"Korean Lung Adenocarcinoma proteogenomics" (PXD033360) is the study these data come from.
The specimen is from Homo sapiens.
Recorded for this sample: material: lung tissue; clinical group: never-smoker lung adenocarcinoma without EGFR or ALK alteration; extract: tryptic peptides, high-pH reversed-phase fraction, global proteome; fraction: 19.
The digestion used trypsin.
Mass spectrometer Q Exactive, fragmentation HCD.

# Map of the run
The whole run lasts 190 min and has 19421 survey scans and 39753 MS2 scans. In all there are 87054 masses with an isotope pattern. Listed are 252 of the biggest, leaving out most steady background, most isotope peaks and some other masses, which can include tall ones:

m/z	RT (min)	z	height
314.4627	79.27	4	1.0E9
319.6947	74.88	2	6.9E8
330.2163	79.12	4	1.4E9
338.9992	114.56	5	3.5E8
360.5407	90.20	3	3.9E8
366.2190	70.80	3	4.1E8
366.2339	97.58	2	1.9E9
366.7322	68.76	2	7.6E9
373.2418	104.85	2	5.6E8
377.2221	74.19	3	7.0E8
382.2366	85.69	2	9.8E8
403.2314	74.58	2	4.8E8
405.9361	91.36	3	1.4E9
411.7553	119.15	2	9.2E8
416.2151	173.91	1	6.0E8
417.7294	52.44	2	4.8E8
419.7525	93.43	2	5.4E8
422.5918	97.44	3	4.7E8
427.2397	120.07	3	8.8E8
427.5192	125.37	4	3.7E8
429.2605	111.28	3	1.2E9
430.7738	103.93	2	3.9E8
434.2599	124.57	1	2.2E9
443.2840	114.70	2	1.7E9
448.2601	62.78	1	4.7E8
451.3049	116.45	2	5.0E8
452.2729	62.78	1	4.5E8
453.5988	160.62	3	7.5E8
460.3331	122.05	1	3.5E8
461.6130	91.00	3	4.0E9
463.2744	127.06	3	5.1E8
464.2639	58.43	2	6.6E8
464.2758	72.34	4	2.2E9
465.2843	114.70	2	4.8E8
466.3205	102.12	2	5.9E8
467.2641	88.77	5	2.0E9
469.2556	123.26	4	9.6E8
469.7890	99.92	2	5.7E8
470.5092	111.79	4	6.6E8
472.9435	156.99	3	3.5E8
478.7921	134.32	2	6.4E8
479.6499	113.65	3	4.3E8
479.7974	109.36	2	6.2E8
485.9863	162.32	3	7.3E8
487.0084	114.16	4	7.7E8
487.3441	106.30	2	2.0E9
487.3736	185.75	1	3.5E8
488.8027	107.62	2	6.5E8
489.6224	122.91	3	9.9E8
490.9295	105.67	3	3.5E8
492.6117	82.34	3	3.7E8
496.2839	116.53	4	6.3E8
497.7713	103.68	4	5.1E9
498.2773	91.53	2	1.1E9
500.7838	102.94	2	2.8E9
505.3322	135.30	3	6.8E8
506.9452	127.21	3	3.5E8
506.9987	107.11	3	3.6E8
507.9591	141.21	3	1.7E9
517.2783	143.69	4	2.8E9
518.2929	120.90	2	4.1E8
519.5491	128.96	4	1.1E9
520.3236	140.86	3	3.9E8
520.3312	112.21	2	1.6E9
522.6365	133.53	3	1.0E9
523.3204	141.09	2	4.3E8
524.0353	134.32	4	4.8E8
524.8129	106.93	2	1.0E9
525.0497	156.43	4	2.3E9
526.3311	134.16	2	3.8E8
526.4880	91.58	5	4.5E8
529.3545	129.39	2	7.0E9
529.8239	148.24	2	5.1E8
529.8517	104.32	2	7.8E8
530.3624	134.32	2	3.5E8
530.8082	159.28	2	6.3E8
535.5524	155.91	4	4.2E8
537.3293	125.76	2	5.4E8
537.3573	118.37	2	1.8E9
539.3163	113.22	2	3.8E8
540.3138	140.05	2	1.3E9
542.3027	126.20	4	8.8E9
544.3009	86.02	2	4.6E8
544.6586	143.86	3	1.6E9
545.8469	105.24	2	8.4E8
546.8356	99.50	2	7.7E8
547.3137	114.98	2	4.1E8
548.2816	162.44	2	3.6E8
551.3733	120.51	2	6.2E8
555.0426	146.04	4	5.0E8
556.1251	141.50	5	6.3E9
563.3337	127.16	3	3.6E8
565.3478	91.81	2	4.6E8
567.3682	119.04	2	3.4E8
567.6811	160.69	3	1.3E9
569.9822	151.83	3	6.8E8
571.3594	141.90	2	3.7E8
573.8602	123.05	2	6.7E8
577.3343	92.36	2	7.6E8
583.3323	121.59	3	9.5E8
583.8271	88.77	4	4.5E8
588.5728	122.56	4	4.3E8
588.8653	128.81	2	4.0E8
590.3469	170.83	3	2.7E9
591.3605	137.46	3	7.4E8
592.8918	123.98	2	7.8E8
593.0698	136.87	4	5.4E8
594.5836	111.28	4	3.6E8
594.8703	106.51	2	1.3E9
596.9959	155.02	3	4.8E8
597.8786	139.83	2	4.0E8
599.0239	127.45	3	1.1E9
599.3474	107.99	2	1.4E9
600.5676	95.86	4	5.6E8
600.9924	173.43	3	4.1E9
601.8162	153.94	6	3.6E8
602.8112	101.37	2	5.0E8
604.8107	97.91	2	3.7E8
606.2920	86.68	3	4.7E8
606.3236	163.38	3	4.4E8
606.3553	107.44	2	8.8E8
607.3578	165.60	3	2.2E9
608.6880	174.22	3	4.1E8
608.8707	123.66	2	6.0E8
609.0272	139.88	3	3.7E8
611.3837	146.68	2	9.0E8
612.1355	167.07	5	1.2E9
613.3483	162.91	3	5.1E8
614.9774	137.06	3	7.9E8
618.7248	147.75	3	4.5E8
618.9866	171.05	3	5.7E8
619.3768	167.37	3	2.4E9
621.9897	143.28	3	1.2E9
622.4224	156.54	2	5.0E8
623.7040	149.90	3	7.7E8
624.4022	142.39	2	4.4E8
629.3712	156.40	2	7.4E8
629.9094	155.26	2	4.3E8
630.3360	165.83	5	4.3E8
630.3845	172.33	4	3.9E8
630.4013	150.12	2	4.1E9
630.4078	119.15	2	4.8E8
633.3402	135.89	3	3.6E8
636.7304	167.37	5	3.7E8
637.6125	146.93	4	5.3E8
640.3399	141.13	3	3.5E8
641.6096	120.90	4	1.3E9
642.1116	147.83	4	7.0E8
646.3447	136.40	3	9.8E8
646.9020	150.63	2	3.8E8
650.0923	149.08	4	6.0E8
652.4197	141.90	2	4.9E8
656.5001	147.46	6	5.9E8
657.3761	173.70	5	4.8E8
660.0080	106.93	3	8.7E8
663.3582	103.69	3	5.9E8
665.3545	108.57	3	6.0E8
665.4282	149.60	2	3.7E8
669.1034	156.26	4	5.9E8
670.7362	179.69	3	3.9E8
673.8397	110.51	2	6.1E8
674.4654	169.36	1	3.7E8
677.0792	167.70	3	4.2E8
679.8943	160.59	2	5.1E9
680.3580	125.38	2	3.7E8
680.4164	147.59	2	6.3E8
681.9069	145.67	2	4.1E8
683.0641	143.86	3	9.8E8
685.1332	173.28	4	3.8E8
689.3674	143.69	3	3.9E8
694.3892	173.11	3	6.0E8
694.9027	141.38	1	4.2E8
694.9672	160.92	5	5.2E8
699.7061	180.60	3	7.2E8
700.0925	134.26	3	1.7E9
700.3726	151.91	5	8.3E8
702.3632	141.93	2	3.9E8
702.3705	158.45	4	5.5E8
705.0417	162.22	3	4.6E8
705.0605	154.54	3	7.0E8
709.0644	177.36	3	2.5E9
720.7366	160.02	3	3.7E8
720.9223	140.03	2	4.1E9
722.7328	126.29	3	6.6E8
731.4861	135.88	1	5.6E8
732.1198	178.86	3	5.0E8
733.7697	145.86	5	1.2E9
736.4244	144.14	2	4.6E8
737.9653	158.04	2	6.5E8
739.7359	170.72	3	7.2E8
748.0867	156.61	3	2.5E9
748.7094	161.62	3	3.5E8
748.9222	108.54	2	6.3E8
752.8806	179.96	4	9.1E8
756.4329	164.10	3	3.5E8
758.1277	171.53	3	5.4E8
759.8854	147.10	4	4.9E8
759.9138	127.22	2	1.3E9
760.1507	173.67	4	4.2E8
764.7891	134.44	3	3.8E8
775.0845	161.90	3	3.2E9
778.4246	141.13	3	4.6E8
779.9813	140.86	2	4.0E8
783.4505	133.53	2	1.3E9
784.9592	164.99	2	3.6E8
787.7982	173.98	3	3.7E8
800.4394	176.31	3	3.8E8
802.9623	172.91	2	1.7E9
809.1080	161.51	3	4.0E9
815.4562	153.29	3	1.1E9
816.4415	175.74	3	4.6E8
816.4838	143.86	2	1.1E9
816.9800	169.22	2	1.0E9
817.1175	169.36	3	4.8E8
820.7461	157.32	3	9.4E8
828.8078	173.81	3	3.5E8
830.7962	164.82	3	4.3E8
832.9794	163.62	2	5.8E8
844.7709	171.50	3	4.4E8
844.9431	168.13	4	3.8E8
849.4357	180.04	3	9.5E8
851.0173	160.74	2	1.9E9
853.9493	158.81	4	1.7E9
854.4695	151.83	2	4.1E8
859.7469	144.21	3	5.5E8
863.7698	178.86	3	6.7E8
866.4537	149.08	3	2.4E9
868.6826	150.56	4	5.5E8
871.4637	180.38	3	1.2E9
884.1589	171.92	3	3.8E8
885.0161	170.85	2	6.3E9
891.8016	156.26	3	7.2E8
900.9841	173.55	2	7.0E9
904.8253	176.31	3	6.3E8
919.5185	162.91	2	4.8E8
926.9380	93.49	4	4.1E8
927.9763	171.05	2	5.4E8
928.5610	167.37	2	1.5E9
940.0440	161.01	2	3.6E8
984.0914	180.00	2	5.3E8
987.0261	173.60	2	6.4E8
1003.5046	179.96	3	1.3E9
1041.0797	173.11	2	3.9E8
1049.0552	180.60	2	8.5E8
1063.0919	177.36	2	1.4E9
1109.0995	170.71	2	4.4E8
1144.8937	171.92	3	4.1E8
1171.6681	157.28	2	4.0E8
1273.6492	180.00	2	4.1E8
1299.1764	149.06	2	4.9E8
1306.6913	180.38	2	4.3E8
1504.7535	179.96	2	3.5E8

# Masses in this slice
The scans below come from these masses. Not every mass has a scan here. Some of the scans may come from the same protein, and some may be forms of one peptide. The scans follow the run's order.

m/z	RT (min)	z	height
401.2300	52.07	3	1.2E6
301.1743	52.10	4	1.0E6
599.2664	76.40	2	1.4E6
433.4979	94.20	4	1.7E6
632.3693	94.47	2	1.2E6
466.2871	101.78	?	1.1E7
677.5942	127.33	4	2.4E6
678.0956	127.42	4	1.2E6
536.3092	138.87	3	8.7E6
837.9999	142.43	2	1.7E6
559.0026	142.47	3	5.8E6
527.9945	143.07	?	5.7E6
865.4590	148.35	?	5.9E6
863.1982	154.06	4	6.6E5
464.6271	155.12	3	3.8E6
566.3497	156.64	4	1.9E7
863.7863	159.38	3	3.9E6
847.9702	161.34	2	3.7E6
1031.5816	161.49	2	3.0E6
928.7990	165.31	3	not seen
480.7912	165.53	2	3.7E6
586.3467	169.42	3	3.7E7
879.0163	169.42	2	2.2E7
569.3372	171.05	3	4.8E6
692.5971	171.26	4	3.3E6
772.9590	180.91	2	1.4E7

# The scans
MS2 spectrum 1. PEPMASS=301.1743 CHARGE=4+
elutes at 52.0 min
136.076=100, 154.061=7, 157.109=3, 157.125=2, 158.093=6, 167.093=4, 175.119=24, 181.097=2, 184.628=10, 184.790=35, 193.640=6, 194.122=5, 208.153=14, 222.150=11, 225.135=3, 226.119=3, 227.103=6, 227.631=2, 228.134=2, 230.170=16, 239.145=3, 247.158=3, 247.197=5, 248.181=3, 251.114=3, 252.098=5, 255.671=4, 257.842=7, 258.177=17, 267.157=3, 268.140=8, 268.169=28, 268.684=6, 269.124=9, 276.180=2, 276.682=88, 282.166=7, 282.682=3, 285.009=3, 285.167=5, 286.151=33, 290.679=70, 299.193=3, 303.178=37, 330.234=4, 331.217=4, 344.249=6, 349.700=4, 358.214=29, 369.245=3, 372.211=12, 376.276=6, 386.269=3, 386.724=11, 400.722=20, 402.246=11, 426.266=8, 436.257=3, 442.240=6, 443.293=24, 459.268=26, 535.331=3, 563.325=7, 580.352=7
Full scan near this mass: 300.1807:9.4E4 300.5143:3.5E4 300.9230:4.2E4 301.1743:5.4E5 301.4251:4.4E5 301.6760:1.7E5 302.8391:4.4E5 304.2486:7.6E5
Fragment matches: {"175.119": "y1+ +R", "303.178": "y2+ +Q", "402.246": "y3+ +V", "459.268": "y4+ +G", "386.269": "b1+ +[TMT6plex]-R", "193.640": "b1++", "443.293": "b2+ +G", "222.150": "b2++", "580.352": "b3+ +H", "290.679": "b3++", "194.122": "b3+++", "372.211": "b4++ +Y", "400.722": "b5++ +G", "157.109": "y1-H2O+", "158.093": "y1-NH3+", "285.167": "y2-H2O+", "286.151": "y2-NH3+", "442.240": "y4-NH3+", "426.266": "b2-NH3+", "563.325": "b3-NH3+", "282.166": "b3-NH3++", "228.134": "internal-VQ", "136.076": "Imm-Y", "230.170": "intact tag"}
Ranked matches:
* [TMT6plex]-RGHYGVQR	99%
Source protein: Insulin-like growth factor-binding protein 7 (IGFBP7, Q16270)

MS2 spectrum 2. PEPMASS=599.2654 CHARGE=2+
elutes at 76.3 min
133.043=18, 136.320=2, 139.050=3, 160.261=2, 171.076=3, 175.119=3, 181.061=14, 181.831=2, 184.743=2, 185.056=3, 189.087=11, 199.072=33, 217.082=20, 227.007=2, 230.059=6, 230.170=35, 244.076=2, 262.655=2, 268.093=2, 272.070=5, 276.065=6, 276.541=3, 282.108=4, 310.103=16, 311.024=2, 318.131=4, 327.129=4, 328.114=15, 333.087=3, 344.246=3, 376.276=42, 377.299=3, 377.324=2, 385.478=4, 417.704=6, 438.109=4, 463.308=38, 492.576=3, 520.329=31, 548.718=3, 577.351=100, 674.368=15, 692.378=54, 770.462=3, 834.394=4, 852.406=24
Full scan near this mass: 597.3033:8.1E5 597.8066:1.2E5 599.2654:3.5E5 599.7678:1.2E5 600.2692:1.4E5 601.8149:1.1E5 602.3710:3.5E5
Fragment matches: {"376.276": "y1+ +K[TMT6plex]", "463.308": "y2+ +S", "520.329": "y3+ +G", "577.351": "y4+ +G", "692.378": "y5+ +D", "852.406": "y6+ +C[Carbamidomethyl]", "217.082": "b2+ +[Acetyl]-SS", "674.368": "y5-H2O+", "834.394": "y6-H2O+", "417.704": "y6-H2O++", "199.072": "b2-H2O+", "328.114": "b3-H2O+", "189.087": "a2+", "318.131": "a3+", "276.065": "internal-C[Carbamidomethyl]D", "333.087": "internal-C[Carbamidomethyl]DG", "133.043": "Imm-C(cam)", "230.170": "intact tag"}
Ranked matches:
* [Acetyl]-SSEC[Carbamidomethyl]DGGSK[TMT6plex]	99%
Source protein: Sorbin and SH3 domain-containing protein 1 (SORBS1, Q9BX66)

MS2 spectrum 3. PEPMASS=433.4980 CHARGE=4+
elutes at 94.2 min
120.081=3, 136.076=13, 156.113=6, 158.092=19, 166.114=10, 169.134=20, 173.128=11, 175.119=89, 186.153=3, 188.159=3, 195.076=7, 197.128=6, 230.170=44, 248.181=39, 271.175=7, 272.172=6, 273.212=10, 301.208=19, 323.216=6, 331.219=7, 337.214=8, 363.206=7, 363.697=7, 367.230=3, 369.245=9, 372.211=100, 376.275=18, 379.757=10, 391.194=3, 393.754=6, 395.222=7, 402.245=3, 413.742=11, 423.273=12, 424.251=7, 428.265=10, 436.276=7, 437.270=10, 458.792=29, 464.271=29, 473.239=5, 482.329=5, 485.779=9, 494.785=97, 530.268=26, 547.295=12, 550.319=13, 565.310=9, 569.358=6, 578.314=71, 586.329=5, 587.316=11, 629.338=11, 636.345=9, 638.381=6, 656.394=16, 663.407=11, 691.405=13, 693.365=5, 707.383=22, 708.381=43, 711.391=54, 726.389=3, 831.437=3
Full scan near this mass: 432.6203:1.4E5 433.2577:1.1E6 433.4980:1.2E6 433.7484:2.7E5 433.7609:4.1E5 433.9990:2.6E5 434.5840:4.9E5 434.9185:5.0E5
Fragment matches: {"175.119": "y1+ +R", "331.219": "y2+ +R", "166.114": "y2++", "547.295": "y4+ +SE", "372.211": "y6++ +PV", "473.239": "y8++ +SD", "337.214": "b4++", "393.754": "b5++ +L", "437.270": "b6++ +S", "494.785": "b7++ +D", "158.092": "y1-NH3+", "530.268": "y4-NH3+", "629.338": "y5-NH3+", "726.389": "y6-NH3+", "363.206": "y6-H2O++", "363.697": "y6-NH3++", "482.329": "b2-NH3+", "569.358": "b3-NH3+", "656.394": "b4-NH3+", "428.265": "b6-H2O++", "485.779": "b7-H2O++", "169.134": "internal-PV-CO", "197.128": "internal-PV", "230.170": "intact tag"}
Ranked matches:
* [TMT6plex]-RLSSLSDPVSERR	99%
Source protein: Sorbin and SH3 domain-containing protein 1 (SORBS1, Q9BX66)

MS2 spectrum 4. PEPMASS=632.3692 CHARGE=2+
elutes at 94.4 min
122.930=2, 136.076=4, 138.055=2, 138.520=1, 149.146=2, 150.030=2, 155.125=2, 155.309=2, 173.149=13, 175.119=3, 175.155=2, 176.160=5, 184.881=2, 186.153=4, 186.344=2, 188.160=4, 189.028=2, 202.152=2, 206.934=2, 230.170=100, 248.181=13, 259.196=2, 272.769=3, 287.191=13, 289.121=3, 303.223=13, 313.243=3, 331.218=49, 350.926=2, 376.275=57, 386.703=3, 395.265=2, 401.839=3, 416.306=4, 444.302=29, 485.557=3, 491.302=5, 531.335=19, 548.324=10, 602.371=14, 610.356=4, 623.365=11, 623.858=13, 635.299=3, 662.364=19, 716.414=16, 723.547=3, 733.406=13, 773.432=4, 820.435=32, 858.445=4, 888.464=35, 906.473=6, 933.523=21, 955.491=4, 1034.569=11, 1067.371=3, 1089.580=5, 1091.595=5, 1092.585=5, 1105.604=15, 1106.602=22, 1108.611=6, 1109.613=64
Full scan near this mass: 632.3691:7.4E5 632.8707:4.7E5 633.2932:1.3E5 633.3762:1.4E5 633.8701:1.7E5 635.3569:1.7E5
Fragment matches: {"376.275": "y1+ +K[TMT6plex]", "491.302": "y2+ +D", "548.324": "y3+ +G", "662.364": "y4+ +N", "733.406": "y5+ +A", "820.435": "y6+ +S", "933.523": "y7+ +I", "331.218": "b1+ +[TMT6plex]-T", "444.302": "b2+ +I", "531.335": "b3+ +S", "602.371": "b4+ +A", "716.414": "b5+ +N", "773.432": "b6+ +G", "888.464": "b7+ +D", "303.223": "a1+", "416.306": "a2+", "623.365": "precursor-H2O++", "623.858": "precursor-NH3++", "230.170": "intact tag"}
Ranked matches:
* [TMT6plex]-TISANGDK[TMT6plex]	99%
Source protein: 60 kDa heat shock protein, mitochondrial (HSPD1, P10809)

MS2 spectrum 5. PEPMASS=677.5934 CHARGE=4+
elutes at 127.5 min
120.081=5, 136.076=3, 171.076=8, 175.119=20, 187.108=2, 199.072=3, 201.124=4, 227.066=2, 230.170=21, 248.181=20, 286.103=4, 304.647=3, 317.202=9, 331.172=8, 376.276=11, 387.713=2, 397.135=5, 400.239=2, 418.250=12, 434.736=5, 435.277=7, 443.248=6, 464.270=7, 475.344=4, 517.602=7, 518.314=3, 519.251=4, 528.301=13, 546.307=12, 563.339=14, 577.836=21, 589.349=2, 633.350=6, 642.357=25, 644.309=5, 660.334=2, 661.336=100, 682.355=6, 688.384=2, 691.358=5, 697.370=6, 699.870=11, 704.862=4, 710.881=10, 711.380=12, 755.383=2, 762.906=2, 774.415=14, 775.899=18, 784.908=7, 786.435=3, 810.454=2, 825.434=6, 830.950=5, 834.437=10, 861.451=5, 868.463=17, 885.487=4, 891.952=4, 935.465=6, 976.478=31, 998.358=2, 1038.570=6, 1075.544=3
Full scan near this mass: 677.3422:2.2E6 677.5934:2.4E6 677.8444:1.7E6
Fragment matches: {"175.119": "y1+ +R", "519.251": "y4+ +NTE", "885.487": "y7+ +PLR", "443.248": "y7++", "528.301": "y9++ +GI", "577.836": "y10++ +V", "642.357": "y11++ +E", "699.870": "y12++ +D", "317.202": "b1+ +[TMT6plex]-S", "418.250": "b2+ +T", "546.307": "b3+ +Q", "661.336": "b4+ +D", "774.415": "b5+ +L", "861.451": "b6+ +S", "976.478": "b7+ +D", "1075.544": "b8+ +V", "868.463": "y7-NH3+", "434.736": "y7-NH3++", "1038.570": "y9-NH3+", "633.350": "y11-H2O++", "691.358": "y12-NH3++", "400.239": "b2-H2O+", "644.309": "b4-NH3+", "518.314": "a3+", "187.108": "internal-VS", "201.124": "internal-LS", "711.380": "internal-PLRNTE", "230.170": "intact tag"}
Ranked matches:
* [TMT6plex]-STQDLSDVSM[Oxidation]DEVGIPLRNTER	99%
Source protein: Sorbin and SH3 domain-containing protein 1 (SORBS1, Q9BX66)

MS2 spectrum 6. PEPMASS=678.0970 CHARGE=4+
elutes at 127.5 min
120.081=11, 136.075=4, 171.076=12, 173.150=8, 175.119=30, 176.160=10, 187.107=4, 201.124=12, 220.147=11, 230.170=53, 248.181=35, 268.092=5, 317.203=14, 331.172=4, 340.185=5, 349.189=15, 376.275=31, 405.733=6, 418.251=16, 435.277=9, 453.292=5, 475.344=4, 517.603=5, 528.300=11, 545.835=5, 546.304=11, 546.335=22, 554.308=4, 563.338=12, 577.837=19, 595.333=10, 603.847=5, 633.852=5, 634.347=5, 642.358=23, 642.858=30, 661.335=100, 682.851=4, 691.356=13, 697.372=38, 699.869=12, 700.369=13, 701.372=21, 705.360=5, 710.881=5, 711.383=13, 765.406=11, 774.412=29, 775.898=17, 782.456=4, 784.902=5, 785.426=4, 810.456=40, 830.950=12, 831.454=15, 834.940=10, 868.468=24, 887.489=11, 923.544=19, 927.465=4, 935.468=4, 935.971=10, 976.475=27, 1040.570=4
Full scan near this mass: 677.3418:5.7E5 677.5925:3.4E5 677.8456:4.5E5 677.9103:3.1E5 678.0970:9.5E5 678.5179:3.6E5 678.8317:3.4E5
Fragment matches: {"175.119": "y1+ +R", "528.300": "y9++", "577.837": "y10++ +V", "642.358": "y11++ +E", "699.869": "y12++ +D", "317.203": "b1+ +[TMT6plex]-S", "418.251": "b2+ +T", "546.304": "b3+ +Q", "661.335": "b4+ +D", "774.412": "b5+ +L", "976.475": "b7+ +SD", "868.468": "y7-NH3+", "633.852": "y11-NH3++", "691.356": "y12-NH3++", "711.383": "internal-PLRNTE", "230.170": "intact tag", "642.858": "y11++ 13C", "700.369": "y12++ 13C"}
Ranked matches:
* [TMT6plex]-STQDLSDVSM[Oxidation]DEVGIPLRNTER via the M+2 peak	90%
Source protein: Sorbin and SH3 domain-containing protein 1 (SORBS1, Q9BX66)

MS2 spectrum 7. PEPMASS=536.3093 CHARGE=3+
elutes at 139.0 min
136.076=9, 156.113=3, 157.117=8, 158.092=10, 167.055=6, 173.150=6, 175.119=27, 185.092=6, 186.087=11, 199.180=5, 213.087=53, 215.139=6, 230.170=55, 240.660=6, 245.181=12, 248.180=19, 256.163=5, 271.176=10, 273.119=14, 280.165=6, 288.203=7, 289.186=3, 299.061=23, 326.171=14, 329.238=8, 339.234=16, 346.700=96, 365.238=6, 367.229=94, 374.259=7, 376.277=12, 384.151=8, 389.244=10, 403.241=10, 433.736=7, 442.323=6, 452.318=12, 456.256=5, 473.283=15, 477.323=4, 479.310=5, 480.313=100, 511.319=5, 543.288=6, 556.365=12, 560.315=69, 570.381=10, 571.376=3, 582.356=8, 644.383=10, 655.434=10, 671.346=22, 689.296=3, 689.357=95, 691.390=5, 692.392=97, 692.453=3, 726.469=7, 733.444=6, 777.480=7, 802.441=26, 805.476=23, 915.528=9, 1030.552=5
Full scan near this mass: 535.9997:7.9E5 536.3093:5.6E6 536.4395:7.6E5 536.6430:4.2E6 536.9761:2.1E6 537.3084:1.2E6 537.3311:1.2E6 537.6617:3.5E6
Fragment matches: {"175.119": "y1+ +R", "288.203": "y2+ +L", "473.283": "y4+ +GQ", "560.315": "y5+ +S", "689.357": "y6+ +E", "802.441": "y7+ +I", "915.528": "y8+ +L", "1030.552": "y9+ +D", "367.229": "b1+ +[TMT6plex]-H", "480.313": "b2+ +L", "240.660": "b2++", "289.186": "b3++ +P", "692.392": "b4+ +D", "346.700": "b4++", "805.476": "b5+ +L", "403.241": "b5++", "158.092": "y1-NH3+", "271.176": "y2-NH3+", "456.256": "y4-NH3+", "543.288": "y5-NH3+", "671.346": "y6-H2O+", "339.234": "a1+", "452.318": "a2+", "777.480": "a5+", "185.092": "internal-PD-CO", "186.087": "internal-GQ", "213.087": "internal-PD", "273.119": "internal-SGQ", "326.171": "internal-LPD", "230.170": "intact tag"}
Ranked matches:
* [TMT6plex]-HLPDLIESGQLR	99%
Source protein: Indoleamine 2,3-dioxygenase 1 (IDO1, P14902)

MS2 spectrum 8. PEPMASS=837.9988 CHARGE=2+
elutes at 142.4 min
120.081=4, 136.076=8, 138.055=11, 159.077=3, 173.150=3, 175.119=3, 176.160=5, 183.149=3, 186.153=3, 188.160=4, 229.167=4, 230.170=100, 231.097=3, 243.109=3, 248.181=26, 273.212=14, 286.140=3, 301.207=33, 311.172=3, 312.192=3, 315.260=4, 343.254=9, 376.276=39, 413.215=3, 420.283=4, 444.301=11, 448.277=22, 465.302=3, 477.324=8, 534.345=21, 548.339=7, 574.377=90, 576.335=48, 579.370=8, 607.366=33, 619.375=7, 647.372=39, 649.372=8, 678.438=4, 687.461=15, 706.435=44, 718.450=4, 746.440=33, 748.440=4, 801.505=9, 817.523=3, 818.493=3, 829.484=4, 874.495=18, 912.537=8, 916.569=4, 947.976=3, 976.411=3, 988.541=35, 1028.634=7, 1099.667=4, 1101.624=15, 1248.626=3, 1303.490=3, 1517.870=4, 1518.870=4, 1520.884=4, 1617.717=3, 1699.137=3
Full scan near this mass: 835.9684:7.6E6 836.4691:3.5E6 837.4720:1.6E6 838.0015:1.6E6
Fragment matches: {"376.276": "y1+ +K[TMT6plex]", "477.324": "y2+ +T", "574.377": "y3+ +P", "687.461": "y4+ +L", "801.505": "y5+ +N", "1028.634": "y7+ +VQ", "1099.667": "y8+ +A", "301.207": "b1+ +[TMT6plex]-A", "448.277": "b2+ +F", "576.335": "b3+ +Q", "647.372": "b4+ +A", "746.440": "b5+ +V", "874.495": "b6+ +Q", "988.541": "b7+ +N", "1101.624": "b8+ +L", "912.537": "y6-NH3+", "273.212": "a1+", "420.283": "a2+", "548.339": "a3+", "619.375": "a4+", "718.450": "a5+", "829.484": "precursor-NH3++", "243.109": "internal-QN", "312.192": "internal-LPT", "413.215": "internal-AVQN", "120.081": "Imm-F", "230.170": "intact tag"}
Ranked matches:
* [TMT6plex]-AFQAVQNLPTK[TMT6plex]	99%
Source protein: Rho GTPase-activating protein 18 (ARHGAP18, Q8N392)

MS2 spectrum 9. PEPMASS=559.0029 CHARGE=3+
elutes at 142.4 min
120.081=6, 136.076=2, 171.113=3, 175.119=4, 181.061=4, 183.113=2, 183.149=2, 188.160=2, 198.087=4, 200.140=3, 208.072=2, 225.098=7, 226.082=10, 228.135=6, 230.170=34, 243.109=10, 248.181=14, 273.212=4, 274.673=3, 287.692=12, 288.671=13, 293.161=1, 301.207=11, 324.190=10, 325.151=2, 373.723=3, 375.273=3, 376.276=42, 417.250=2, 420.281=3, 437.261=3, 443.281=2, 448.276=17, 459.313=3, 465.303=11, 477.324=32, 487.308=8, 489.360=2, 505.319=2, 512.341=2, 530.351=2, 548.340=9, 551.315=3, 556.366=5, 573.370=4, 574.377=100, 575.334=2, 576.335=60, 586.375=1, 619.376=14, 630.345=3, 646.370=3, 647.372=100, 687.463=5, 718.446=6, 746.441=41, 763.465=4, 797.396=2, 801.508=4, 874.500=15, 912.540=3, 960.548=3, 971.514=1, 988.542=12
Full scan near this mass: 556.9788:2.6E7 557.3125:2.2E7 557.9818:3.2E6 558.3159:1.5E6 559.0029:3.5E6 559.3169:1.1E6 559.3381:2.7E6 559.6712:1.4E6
The same neutral mass as scan 8, in a different charge state and at about the same time. The peaks in common include that scan's b5+, b6+, b7+, y1+, y2+, y3+, y4+ and y5+.
Fragment matches: {"376.276": "y1+ +K[TMT6plex]", "477.324": "y2+ +T", "574.377": "y3+ +P", "287.692": "y3++", "687.463": "y4+ +L", "801.508": "y5+ +N", "301.207": "b1+ +[TMT6plex]-A", "448.276": "b2+ +F", "576.335": "b3+ +Q", "647.372": "b4+ +A", "746.441": "b5+ +V", "874.500": "b6+ +Q", "988.542": "b7+ +N", "459.313": "y2-H2O+", "556.366": "y3-H2O+", "912.540": "y6-NH3+", "630.345": "b4-NH3+", "971.514": "b7-NH3+", "273.212": "a1+", "420.281": "a2+", "548.340": "a3+", "619.376": "a4+", "718.446": "a5+", "960.548": "a7+", "171.113": "internal-AV", "200.140": "internal-VQ-CO", "228.135": "internal-VQ", "243.109": "internal-QN", "120.081": "Imm-F", "230.170": "intact tag"}
Ranked matches:
* [TMT6plex]-AFQAVQNLPTK[TMT6plex]	99%
Source protein: Rho GTPase-activating protein 18 (ARHGAP18, Q8N392)

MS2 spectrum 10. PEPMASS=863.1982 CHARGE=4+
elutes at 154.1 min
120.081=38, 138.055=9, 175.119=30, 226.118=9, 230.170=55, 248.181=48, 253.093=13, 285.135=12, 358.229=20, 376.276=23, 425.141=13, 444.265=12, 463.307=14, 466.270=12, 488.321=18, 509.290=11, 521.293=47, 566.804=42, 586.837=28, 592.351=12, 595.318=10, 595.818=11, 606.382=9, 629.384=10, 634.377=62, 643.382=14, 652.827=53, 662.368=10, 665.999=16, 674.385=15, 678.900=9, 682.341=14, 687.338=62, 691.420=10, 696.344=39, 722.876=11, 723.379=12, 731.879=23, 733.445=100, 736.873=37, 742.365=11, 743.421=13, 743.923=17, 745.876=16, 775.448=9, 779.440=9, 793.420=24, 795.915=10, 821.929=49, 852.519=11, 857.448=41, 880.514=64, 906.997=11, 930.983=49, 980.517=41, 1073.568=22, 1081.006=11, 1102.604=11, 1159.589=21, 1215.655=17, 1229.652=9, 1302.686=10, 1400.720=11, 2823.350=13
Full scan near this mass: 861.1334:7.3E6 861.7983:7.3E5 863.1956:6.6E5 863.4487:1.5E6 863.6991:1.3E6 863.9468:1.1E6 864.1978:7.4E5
Fragment matches: {"175.119": "y1+ +R", "488.321": "y4+ +LLS", "674.385": "y6+ +GE", "466.270": "y8++ +TR", "793.420": "y15++", "821.929": "y16++ +G", "857.448": "y17++ +A", "930.983": "y18++ +F", "980.517": "y19++ +V", "1073.568": "y21++ +SV", "1159.589": "y23++ +GD", "358.229": "b1+ +[TMT6plex]-Q", "521.293": "b2+ +Y", "634.377": "b3+ +L", "733.445": "b4+ +V", "880.514": "b5+ +F", "509.290": "b6++ +H", "566.804": "b7++ +D", "595.318": "b8++ +G", "652.827": "b9++ +D", "696.344": "b10++ +S", "745.876": "b11++ +V", "1229.652": "y11-NH3+", "1400.720": "y13-NH3+", "687.338": "b10-H2O++", "736.873": "b11-H2O++", "606.382": "a3+", "852.519": "a5+", "226.118": "internal-AGP", "253.093": "internal-HD", "285.135": "internal-FH", "425.141": "internal-HDGD", "120.081": "Imm-F", "230.170": "intact tag", "595.818": "b8++ 13C"}
Ranked matches:
* [TMT6plex]-QYLVFHDGDSVVFAGPAGNSVETRGELLSR	99%
Source protein: Acylamino-acid-releasing enzyme (APEH, P13798)

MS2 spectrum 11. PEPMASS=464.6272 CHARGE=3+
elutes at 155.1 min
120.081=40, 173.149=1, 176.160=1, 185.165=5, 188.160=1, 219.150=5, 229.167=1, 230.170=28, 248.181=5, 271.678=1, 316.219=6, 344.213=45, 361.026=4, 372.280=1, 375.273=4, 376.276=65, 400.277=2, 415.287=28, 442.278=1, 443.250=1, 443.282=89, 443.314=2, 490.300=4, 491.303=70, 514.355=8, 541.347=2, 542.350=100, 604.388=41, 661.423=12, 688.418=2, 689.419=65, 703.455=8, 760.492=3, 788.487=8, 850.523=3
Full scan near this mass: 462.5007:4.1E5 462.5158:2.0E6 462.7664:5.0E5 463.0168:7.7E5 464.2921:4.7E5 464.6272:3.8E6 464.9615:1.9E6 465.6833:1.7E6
Fragment matches: {"376.276": "y1+ +K[TMT6plex]", "491.303": "y2+ +D", "604.388": "y3+ +I", "703.455": "y4+ +V", "850.523": "y5+ +F", "344.213": "b1+ +[TMT6plex]-N", "443.282": "b2+ +V", "542.350": "b3+ +V", "689.419": "b4+ +F", "788.487": "b5+ +V", "316.219": "a1+", "415.287": "a2+", "514.355": "a3+", "661.423": "a4+", "760.492": "a5+", "120.081": "Imm-F", "230.170": "intact tag"}
Ranked matches:
* [TMT6plex]-NVVFVIDK[TMT6plex]	99%
Source protein: Inter-alpha-trypsin inhibitor heavy chain H4 (ITIH4, Q14624)

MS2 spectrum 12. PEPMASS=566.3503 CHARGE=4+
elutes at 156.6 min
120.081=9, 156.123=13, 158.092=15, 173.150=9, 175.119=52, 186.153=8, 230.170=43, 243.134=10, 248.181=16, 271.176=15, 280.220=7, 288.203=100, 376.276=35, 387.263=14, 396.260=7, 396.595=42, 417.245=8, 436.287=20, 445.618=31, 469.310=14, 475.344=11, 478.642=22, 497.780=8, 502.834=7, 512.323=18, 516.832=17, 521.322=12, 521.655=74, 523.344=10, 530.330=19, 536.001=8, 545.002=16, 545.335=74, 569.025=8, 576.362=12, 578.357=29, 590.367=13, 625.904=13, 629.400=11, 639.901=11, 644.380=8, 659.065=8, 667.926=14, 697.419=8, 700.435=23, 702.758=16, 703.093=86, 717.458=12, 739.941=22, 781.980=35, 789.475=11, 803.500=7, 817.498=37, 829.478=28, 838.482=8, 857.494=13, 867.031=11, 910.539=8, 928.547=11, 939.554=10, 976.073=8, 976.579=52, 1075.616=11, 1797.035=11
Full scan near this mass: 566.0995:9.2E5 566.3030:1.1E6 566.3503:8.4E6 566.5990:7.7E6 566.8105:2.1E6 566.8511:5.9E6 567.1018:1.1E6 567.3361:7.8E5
Fragment matches: {"175.119": "y1+ +R", "288.203": "y2+ +L", "417.245": "y3+ +E", "530.330": "y4+ +L", "629.400": "y5+ +V", "700.435": "y6+ +A", "829.478": "y7+ +E", "928.547": "y8+ +V", "1075.616": "y9+ +F", "838.482": "y13++", "396.595": "b5+++", "667.926": "b6++ +F", "445.618": "b6+++", "717.458": "b7++ +V", "478.642": "b7+++", "781.980": "b8++ +E", "521.655": "b8+++", "817.498": "b9++ +A", "545.335": "b9+++", "867.031": "b10++ +V", "578.357": "b10+++", "659.065": "b12+++ +LE", "158.092": "y1-NH3+", "271.176": "y2-NH3+", "512.323": "y4-H2O+", "910.539": "y8-H2O+", "243.134": "internal-LE", "120.081": "Imm-F", "230.170": "intact tag"}
Ranked matches:
* [TMT6plex]-K[TMT6plex]GGK[TMT6plex]EFVEAVLELR	99%
Source protein: Core histone macro-H2A.1 (MACROH2A1, O75367)

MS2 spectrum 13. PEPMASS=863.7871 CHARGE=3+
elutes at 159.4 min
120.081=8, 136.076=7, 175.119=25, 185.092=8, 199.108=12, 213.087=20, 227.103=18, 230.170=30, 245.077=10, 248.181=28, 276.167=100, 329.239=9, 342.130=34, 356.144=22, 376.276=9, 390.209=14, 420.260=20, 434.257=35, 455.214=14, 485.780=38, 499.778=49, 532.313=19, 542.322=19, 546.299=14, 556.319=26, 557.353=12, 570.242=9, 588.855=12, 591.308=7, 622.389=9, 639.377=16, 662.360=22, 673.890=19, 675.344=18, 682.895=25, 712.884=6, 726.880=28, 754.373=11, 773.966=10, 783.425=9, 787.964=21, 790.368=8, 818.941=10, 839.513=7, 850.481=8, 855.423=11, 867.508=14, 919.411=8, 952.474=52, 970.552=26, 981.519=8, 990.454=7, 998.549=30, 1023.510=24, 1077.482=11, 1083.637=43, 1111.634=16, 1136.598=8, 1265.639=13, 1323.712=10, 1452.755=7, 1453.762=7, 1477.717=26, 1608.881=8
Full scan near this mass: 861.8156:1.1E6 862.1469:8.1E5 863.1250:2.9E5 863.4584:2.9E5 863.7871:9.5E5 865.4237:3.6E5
Fragment matches: nothing assigned
Ranked matches: unidentified

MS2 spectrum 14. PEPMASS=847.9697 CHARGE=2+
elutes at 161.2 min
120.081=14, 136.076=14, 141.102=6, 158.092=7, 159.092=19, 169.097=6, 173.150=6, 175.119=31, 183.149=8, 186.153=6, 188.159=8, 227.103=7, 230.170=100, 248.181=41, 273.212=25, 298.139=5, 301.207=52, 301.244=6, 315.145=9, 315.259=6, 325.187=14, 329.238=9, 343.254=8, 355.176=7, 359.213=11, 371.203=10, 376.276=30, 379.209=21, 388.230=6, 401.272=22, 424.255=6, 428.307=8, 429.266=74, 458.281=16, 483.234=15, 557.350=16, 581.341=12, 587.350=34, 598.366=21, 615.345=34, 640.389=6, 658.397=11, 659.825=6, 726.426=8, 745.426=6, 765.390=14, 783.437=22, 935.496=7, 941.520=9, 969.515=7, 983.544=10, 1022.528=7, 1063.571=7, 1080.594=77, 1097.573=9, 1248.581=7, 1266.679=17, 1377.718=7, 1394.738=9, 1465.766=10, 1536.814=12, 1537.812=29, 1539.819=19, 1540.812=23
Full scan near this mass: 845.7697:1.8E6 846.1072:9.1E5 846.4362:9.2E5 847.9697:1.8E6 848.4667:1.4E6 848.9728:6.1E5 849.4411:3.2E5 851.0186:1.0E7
Fragment matches: {"175.119": "y1+ +R", "388.230": "y3+ +NV", "598.366": "y5+ +PL", "726.426": "y6+ +Q", "983.544": "y8+ +AW", "1080.594": "y9+ +P", "1266.679": "y10+ +W", "1394.738": "y11+ +Q", "301.207": "b1+ +[TMT6plex]-A", "429.266": "b2+ +Q", "615.345": "b3+ +W", "783.437": "b5+ +PA", "969.515": "b6+ +W", "1097.573": "b7+ +Q", "158.092": "y1-NH3+", "371.203": "y3-NH3+", "581.341": "y5-NH3+", "1063.571": "y9-NH3+", "1377.718": "y11-NH3+", "273.212": "a1+", "401.272": "a2+", "587.350": "a3+", "941.520": "a6+", "141.102": "internal-PA-CO", "169.097": "internal-PA", "315.145": "internal-QW", "325.187": "internal-PLN", "355.176": "internal-WPA", "424.255": "internal-PLNV", "483.234": "internal-QWPA", "159.092": "Imm-W", "230.170": "intact tag"}
Ranked matches:
* [TMT6plex]-AQWPAWQPLNVR	99%
Source protein: Spondin-1 (SPON1, Q9HCB6)

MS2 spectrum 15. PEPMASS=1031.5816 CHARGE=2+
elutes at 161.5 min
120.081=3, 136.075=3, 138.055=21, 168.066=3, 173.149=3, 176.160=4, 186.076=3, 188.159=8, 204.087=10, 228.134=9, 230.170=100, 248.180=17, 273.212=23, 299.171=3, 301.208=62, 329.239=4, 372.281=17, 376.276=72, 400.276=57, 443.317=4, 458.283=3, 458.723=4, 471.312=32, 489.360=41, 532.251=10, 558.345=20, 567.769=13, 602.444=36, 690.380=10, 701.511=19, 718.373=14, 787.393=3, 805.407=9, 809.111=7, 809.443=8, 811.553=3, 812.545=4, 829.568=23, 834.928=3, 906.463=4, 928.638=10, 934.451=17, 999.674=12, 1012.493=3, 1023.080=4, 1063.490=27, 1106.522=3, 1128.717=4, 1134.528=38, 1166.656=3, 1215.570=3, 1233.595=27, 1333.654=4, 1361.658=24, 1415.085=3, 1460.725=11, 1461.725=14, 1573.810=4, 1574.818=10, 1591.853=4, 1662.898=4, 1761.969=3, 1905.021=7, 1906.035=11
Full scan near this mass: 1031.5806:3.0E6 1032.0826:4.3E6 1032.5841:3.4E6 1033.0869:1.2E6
Fragment matches: {"376.276": "y1+ +K[TMT6plex]", "489.360": "y2+ +L", "602.444": "y3+ +L", "701.511": "y4+ +V", "829.568": "y5+ +Q", "928.638": "y6+ +V", "999.674": "y7+ +A", "1128.717": "y8+ +E", "1591.853": "y12+", "1662.898": "y13+ +A", "1761.969": "y14+ +V", "301.208": "b1+ +[TMT6plex]-A", "400.276": "b2+ +V", "471.312": "b3+ +A", "558.345": "b4+ +S", "718.373": "b5+ +C[Carbamidomethyl]", "805.407": "b6+ +S", "934.451": "b7+ +E", "1063.490": "b8+ +E", "1134.528": "b9+ +A", "1233.595": "b10+ +V", "1361.658": "b11+ +Q", "1460.725": "b12+ +V", "1573.810": "b13+ +L", "812.545": "y5-NH3+", "1574.818": "y12-NH3+", "787.393": "b6-H2O+", "273.212": "a1+", "372.281": "a2+", "443.317": "a3+", "690.380": "a5+", "1333.654": "a11+", "1023.080": "precursor-NH3++", "228.134": "internal-VQ", "299.171": "internal-AVQ", "230.170": "intact tag", "1461.725": "b12+ 13C"}
Ranked matches:
* [TMT6plex]-AVASC[Carbamidomethyl]SEEAVQVLLK[TMT6plex]	99%
Source protein: Serine/threonine-protein phosphatase 6 regulatory ankyrin repeat subunit A (ANKRD28, O15084)

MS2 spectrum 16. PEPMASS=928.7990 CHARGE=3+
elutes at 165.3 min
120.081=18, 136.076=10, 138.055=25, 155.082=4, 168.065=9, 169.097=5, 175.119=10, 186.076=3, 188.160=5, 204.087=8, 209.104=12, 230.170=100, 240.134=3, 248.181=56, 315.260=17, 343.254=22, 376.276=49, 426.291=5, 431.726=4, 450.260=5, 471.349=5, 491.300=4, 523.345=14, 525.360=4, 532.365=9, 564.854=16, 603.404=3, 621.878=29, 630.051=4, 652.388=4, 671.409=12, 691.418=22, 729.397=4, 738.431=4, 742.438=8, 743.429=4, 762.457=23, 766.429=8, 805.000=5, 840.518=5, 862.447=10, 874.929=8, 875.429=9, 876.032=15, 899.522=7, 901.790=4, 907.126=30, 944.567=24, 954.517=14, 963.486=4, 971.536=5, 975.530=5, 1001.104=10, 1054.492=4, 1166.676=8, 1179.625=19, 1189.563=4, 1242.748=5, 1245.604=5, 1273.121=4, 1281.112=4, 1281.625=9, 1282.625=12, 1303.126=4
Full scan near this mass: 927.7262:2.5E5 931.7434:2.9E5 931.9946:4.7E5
Fragment matches: {"376.276": "y1+ +K[TMT6plex]", "523.345": "y2+ +F", "652.388": "y3+ +E", "766.429": "y4+ +N", "1054.492": "y16++", "343.254": "b1+ +[TMT6plex]-L", "426.291": "b2-CH4SO+", "525.360": "b3-CH4SO+", "743.429": "b5-CH4SO+", "315.260": "a1+", "907.126": "precursor-CH4SO+++", "120.081": "Imm-F", "230.170": "intact tag"}
Ranked matches:
* [TMT6plex]-LM[Oxidation]VSMLDRDMSGTMGFNEFK[TMT6plex] via the M+1 peak	45%
* [TMT6plex]-LMVSM[Oxidation]LDRDMSGTMGFNEFK[TMT6plex] via the M+1 peak	20%
* [TMT6plex]-LMVSMLDRDMSGTM[Oxidation]GFNEFK[TMT6plex] via the M+1 peak	10%
* [TMT6plex]-LMVSMLDRDM[Oxidation]SGTMGFNEFK[TMT6plex] via the M+1 peak	5%
These differ only in where the modification sits.
Source protein: Sorcin (SRI, P30626), if the peptide is right

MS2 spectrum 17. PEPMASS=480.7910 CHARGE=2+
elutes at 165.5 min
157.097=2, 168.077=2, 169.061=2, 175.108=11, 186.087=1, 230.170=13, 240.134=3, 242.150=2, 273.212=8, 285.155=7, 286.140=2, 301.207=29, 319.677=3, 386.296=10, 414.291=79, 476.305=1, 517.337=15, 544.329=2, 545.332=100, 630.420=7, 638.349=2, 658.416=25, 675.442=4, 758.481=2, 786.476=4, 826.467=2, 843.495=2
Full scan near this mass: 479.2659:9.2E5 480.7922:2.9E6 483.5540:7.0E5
Fragment matches: {"175.108": "y2+ +GV", "301.207": "b1+ +[TMT6plex]-A", "414.291": "b2+ +L", "545.332": "b3+ +M", "658.416": "b4+ +L", "786.476": "b5+ +Q", "843.495": "b6+ +G", "157.097": "y2-H2O+", "285.155": "y3-H2O+", "286.140": "y3-NH3+", "826.467": "b6-NH3+", "273.212": "a1+", "386.296": "a2+", "517.337": "a3+", "630.420": "a4+", "758.481": "a5+", "186.087": "internal-QG", "242.150": "internal-LQ", "230.170": "intact tag"}
Ranked matches:
* [TMT6plex]-ALMLQGV	99%
Source protein: 60 kDa heat shock protein, mitochondrial (HSPD1, P10809)

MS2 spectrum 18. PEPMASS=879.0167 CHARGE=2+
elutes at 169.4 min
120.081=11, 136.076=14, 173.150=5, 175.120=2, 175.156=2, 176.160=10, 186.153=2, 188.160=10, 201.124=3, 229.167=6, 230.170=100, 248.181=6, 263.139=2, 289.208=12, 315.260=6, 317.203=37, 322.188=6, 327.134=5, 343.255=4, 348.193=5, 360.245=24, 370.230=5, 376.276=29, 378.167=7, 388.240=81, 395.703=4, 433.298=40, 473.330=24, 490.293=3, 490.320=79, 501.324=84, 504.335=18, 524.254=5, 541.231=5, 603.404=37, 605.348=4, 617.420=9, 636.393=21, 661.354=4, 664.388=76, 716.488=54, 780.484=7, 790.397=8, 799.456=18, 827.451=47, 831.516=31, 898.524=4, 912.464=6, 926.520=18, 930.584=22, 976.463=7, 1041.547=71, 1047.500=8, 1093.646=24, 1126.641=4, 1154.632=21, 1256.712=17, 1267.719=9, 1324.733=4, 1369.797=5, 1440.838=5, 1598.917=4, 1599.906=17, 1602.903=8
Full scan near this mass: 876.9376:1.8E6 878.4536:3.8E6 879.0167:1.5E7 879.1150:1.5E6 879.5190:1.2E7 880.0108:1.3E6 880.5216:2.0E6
Fragment matches: {"376.276": "y1+ +K[TMT6plex]", "433.298": "y2+ +G", "490.320": "y3+ +G", "603.404": "y4+ +I", "716.488": "y5+ +L", "831.516": "y6+ +D", "930.584": "y7+ +V", "1093.646": "y8+ +Y", "1256.712": "y9+ +Y", "1369.797": "y10+ +L", "1440.838": "y11+ +A", "317.203": "b1+ +[TMT6plex]-S", "388.240": "b2+ +A", "501.324": "b3+ +L", "664.388": "b4+ +Y", "827.451": "b5+ +Y", "926.520": "b6+ +V", "1041.547": "b7+ +D", "1154.632": "b8+ +L", "1267.719": "b9+ +I", "1324.733": "b10+ +G", "370.230": "b2-H2O+", "289.208": "a1+", "360.245": "a2+", "473.330": "a3+", "636.393": "a4+", "799.456": "a5+", "898.524": "a6+", "1126.641": "a8+", "263.139": "internal-YV", "327.134": "internal-YY", "348.193": "internal-ALY", "378.167": "internal-YVD", "541.231": "internal-YYVD", "136.076": "Imm-Y", "230.170": "intact tag"}
Ranked matches:
* [TMT6plex]-SALYYVDLIGGK[TMT6plex]	99%
Source protein: Acylamino-acid-releasing enzyme (APEH, P13798)
Likely interfering peptide: [TMT6plex]-IM[Oxidation]NGEADAMSLDGGFVYIAGK[TMT6plex] [z=3] - b2+ 490.293, y3+ 504.335, y4+ 617.420, b4+ 661.354, y5+ 780.484, b5+ 790.397, b7+ 976.463, b8+ 1047.500

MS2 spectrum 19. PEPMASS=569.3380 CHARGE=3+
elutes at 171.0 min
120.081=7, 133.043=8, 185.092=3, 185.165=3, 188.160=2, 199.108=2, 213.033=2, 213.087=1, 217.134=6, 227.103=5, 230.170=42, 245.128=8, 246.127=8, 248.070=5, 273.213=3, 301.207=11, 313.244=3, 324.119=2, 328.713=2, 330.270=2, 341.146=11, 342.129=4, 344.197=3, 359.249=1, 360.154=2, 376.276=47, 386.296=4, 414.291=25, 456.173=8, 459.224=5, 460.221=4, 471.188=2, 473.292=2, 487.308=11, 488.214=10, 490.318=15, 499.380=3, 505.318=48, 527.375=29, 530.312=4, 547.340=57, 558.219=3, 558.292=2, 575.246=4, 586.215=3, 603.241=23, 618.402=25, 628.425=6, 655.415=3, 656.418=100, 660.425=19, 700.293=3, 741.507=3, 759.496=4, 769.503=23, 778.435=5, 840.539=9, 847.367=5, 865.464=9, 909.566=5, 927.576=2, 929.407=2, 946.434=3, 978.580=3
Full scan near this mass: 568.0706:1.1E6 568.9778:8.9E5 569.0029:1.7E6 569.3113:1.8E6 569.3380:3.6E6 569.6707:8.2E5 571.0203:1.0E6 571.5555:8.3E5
Fragment matches: {"376.276": "y1+ +K[TMT6plex]", "505.318": "y2+ +E", "618.402": "y3+ +L", "778.435": "y4+ +C[Carbamidomethyl]", "865.464": "y5+ +S", "301.207": "b1+ +[TMT6plex]-A", "414.291": "b2+ +L", "527.375": "b3+ +L", "656.418": "b4+ +E", "769.503": "b5+ +I", "840.539": "b6+ +A", "927.576": "b7+ +S", "359.249": "y1-NH3+", "487.308": "y2-H2O+", "909.566": "b7-H2O+", "273.213": "a1+", "386.296": "a2+", "499.380": "a3+", "628.425": "a4+", "741.507": "a5+", "248.070": "internal-SC[Carbamidomethyl]", "133.043": "Imm-C(cam)", "230.170": "intact tag"}
Ranked matches:
* [TMT6plex]-ALLEIASC[Carbamidomethyl]LEK[TMT6plex] via the M+1 peak	99%
Source protein: Indoleamine 2,3-dioxygenase 1 (IDO1, P14902)

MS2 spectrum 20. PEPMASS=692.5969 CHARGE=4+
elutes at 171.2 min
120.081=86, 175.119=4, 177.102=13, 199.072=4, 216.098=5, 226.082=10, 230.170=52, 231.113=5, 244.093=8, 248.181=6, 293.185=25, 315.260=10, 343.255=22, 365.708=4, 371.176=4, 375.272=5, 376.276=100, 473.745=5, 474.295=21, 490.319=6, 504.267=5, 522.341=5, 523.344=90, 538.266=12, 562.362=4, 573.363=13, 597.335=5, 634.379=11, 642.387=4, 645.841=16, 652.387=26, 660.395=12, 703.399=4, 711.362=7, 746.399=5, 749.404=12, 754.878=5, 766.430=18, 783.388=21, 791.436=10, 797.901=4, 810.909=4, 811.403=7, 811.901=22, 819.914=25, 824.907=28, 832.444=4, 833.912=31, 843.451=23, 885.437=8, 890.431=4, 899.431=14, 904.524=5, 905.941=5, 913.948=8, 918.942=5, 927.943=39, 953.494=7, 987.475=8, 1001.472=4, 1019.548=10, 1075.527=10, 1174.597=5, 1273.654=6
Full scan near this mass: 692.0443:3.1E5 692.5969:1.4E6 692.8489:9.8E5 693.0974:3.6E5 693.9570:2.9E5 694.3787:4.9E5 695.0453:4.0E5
Fragment matches: {"376.276": "y1+ +K[TMT6plex]", "523.344": "y2+ +F", "652.387": "y3+ +E", "766.430": "y4+ +N", "343.255": "b1+ +[TMT6plex]-L", "474.295": "b2+ +M", "573.363": "b3+ +V", "660.395": "b4+ +S", "791.436": "b5+ +M", "904.524": "b6+ +L", "1019.548": "b7+ +D", "645.841": "b9++ +RD", "711.362": "b10++ +M", "754.878": "b11++ +S", "783.388": "b12++ +G", "833.912": "b13++ +T", "899.431": "b14++ +M", "927.943": "b15++ +G", "1001.472": "b16++ +F", "634.379": "y3-H2O+", "749.404": "y4-NH3+", "953.494": "y6-NH3+", "642.387": "b4-H2O+", "1273.654": "b9-NH3+", "824.907": "b13-H2O++", "890.431": "b14-H2O++", "918.942": "b15-H2O++", "315.260": "a1+", "216.098": "internal-NE-CO", "226.082": "internal-NE-H2O", "244.093": "internal-NE", "120.081": "Imm-F", "230.170": "intact tag"}
Ranked matches:
* [TMT6plex]-LMVSMLDRDMSGTMGFNEFK[TMT6plex]	99%
Source protein: Sorcin (SRI, P30626)

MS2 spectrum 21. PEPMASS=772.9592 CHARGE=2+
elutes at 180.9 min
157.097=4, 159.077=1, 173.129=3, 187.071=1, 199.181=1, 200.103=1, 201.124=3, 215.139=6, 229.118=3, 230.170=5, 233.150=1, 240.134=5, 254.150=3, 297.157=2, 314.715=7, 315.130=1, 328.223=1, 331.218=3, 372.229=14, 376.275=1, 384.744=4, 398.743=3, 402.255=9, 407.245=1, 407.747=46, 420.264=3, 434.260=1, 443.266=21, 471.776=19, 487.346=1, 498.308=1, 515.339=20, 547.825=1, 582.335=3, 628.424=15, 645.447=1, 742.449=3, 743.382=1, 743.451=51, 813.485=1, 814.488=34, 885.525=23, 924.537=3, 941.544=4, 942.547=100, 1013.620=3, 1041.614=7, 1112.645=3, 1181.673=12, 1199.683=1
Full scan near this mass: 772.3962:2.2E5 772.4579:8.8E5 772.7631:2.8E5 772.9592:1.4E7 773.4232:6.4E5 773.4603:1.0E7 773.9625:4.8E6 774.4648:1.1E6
Fragment matches: {"233.150": "y2+ +LT", "331.218": "b1+ +[TMT6plex]-T", "402.255": "b2+ +A", "515.339": "b3+ +L", "628.424": "b4+ +L", "743.451": "b5+ +D", "814.488": "b6+ +A", "885.525": "b7+ +A", "942.547": "b8+ +G", "1041.614": "b9+ +V", "1112.645": "b10+ +A", "1199.683": "b11+ +S", "215.139": "y2-H2O+", "328.223": "y3-H2O+", "924.537": "b8-H2O+", "1181.673": "b11-H2O+", "487.346": "a3+", "1013.620": "a9+", "157.097": "internal-GV", "159.077": "internal-AS", "173.129": "internal-SL-CO", "187.071": "internal-DA", "200.103": "internal-AAG", "201.124": "internal-SL", "229.118": "internal-LD", "315.130": "internal-DAAG", "230.170": "intact tag"}
Ranked matches:
* [TMT6plex]-TALLDAAGVASLLT	99%
Source protein: 60 kDa heat shock protein, mitochondrial (HSPD1, P10809)

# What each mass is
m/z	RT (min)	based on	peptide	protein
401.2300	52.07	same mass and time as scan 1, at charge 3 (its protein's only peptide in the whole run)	[TMT6plex]-RGHYGVQR	IGFBP7 (rests on one peptide)
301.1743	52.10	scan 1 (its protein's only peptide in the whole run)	[TMT6plex]-RGHYGVQR	IGFBP7 (rests on one peptide)
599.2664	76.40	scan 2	[Acetyl]-SSEC[Carbamidomethyl]DGGSK[TMT6plex]	SORBS1
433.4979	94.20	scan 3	[TMT6plex]-RLSSLSDPVSERR	SORBS1
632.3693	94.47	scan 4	[TMT6plex]-TISANGDK[TMT6plex]	HSPD1
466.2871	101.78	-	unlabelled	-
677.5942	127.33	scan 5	[TMT6plex]-STQDLSDVSM[Oxidation]DEVGIPLRNTER	SORBS1
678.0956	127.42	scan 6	[TMT6plex]-STQDLSDVSM[Oxidation]DEVGIPLRNTER via the M+2 peak	SORBS1
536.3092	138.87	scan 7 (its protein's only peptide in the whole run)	[TMT6plex]-HLPDLIESGQLR	IDO1 (rests on one peptide)
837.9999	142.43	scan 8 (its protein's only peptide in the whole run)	[TMT6plex]-AFQAVQNLPTK[TMT6plex]	ARHGAP18 (rests on one peptide)
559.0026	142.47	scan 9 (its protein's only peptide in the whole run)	[TMT6plex]-AFQAVQNLPTK[TMT6plex]	ARHGAP18 (rests on one peptide)
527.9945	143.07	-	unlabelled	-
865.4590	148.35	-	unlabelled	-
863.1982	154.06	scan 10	[TMT6plex]-QYLVFHDGDSVVFAGPAGNSVETRGELLSR	APEH
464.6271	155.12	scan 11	[TMT6plex]-NVVFVIDK[TMT6plex]	ITIH4
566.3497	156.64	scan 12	[TMT6plex]-K[TMT6plex]GGK[TMT6plex]EFVEAVLELR	MACROH2A1
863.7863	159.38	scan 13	unlabelled	-
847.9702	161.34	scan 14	[TMT6plex]-AQWPAWQPLNVR	SPON1
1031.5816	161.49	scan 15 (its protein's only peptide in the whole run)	[TMT6plex]-AVASC[Carbamidomethyl]SEEAVQVLLK[TMT6plex]	ANKRD28 (rests on one peptide)
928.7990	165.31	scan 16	[TMT6plex]-LM[Oxidation]VSMLDRDMSGTMGFNEFK[TMT6plex] via the M+1 peak (only a guess)	SRI, if the peptide is right
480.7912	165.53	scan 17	[TMT6plex]-ALMLQGV	HSPD1
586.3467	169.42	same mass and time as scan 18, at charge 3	[TMT6plex]-SALYYVDLIGGK[TMT6plex]	APEH
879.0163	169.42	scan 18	[TMT6plex]-SALYYVDLIGGK[TMT6plex]	APEH
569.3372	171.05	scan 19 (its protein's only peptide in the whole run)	[TMT6plex]-ALLEIASC[Carbamidomethyl]LEK[TMT6plex] via the M+1 peak	IDO1 (rests on one peptide)
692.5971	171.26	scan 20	[TMT6plex]-LMVSMLDRDMSGTMGFNEFK[TMT6plex]	SRI
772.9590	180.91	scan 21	[TMT6plex]-TALLDAAGVASLLT	HSPD1

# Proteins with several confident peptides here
- Scans 2, 3, 5 and 6: 3 peptides of Sorbin and SH3 domain-containing protein 1 (SORBS1, Q9BX66). These scans cover residues 2-10, 323-335 and 369-390 of its 1292 residues.
- Scans 4, 17 and 21: 3 peptides of 60 kDa heat shock protein, mitochondrial (HSPD1, P10809). These scans cover residues 38-44, 173-180 and 527-540 of its 573 residues.
- Scans 7 and 19: 2 peptides of Indoleamine 2,3-dioxygenase 1 (IDO1, P14902). These scans cover residues 45-56 and 199-209 of its 403 residues.
- Scans 10 and 18: 2 peptides of Acylamino-acid-releasing enzyme (APEH, P13798). These scans cover residues 66-95 and 280-291 of its 732 residues.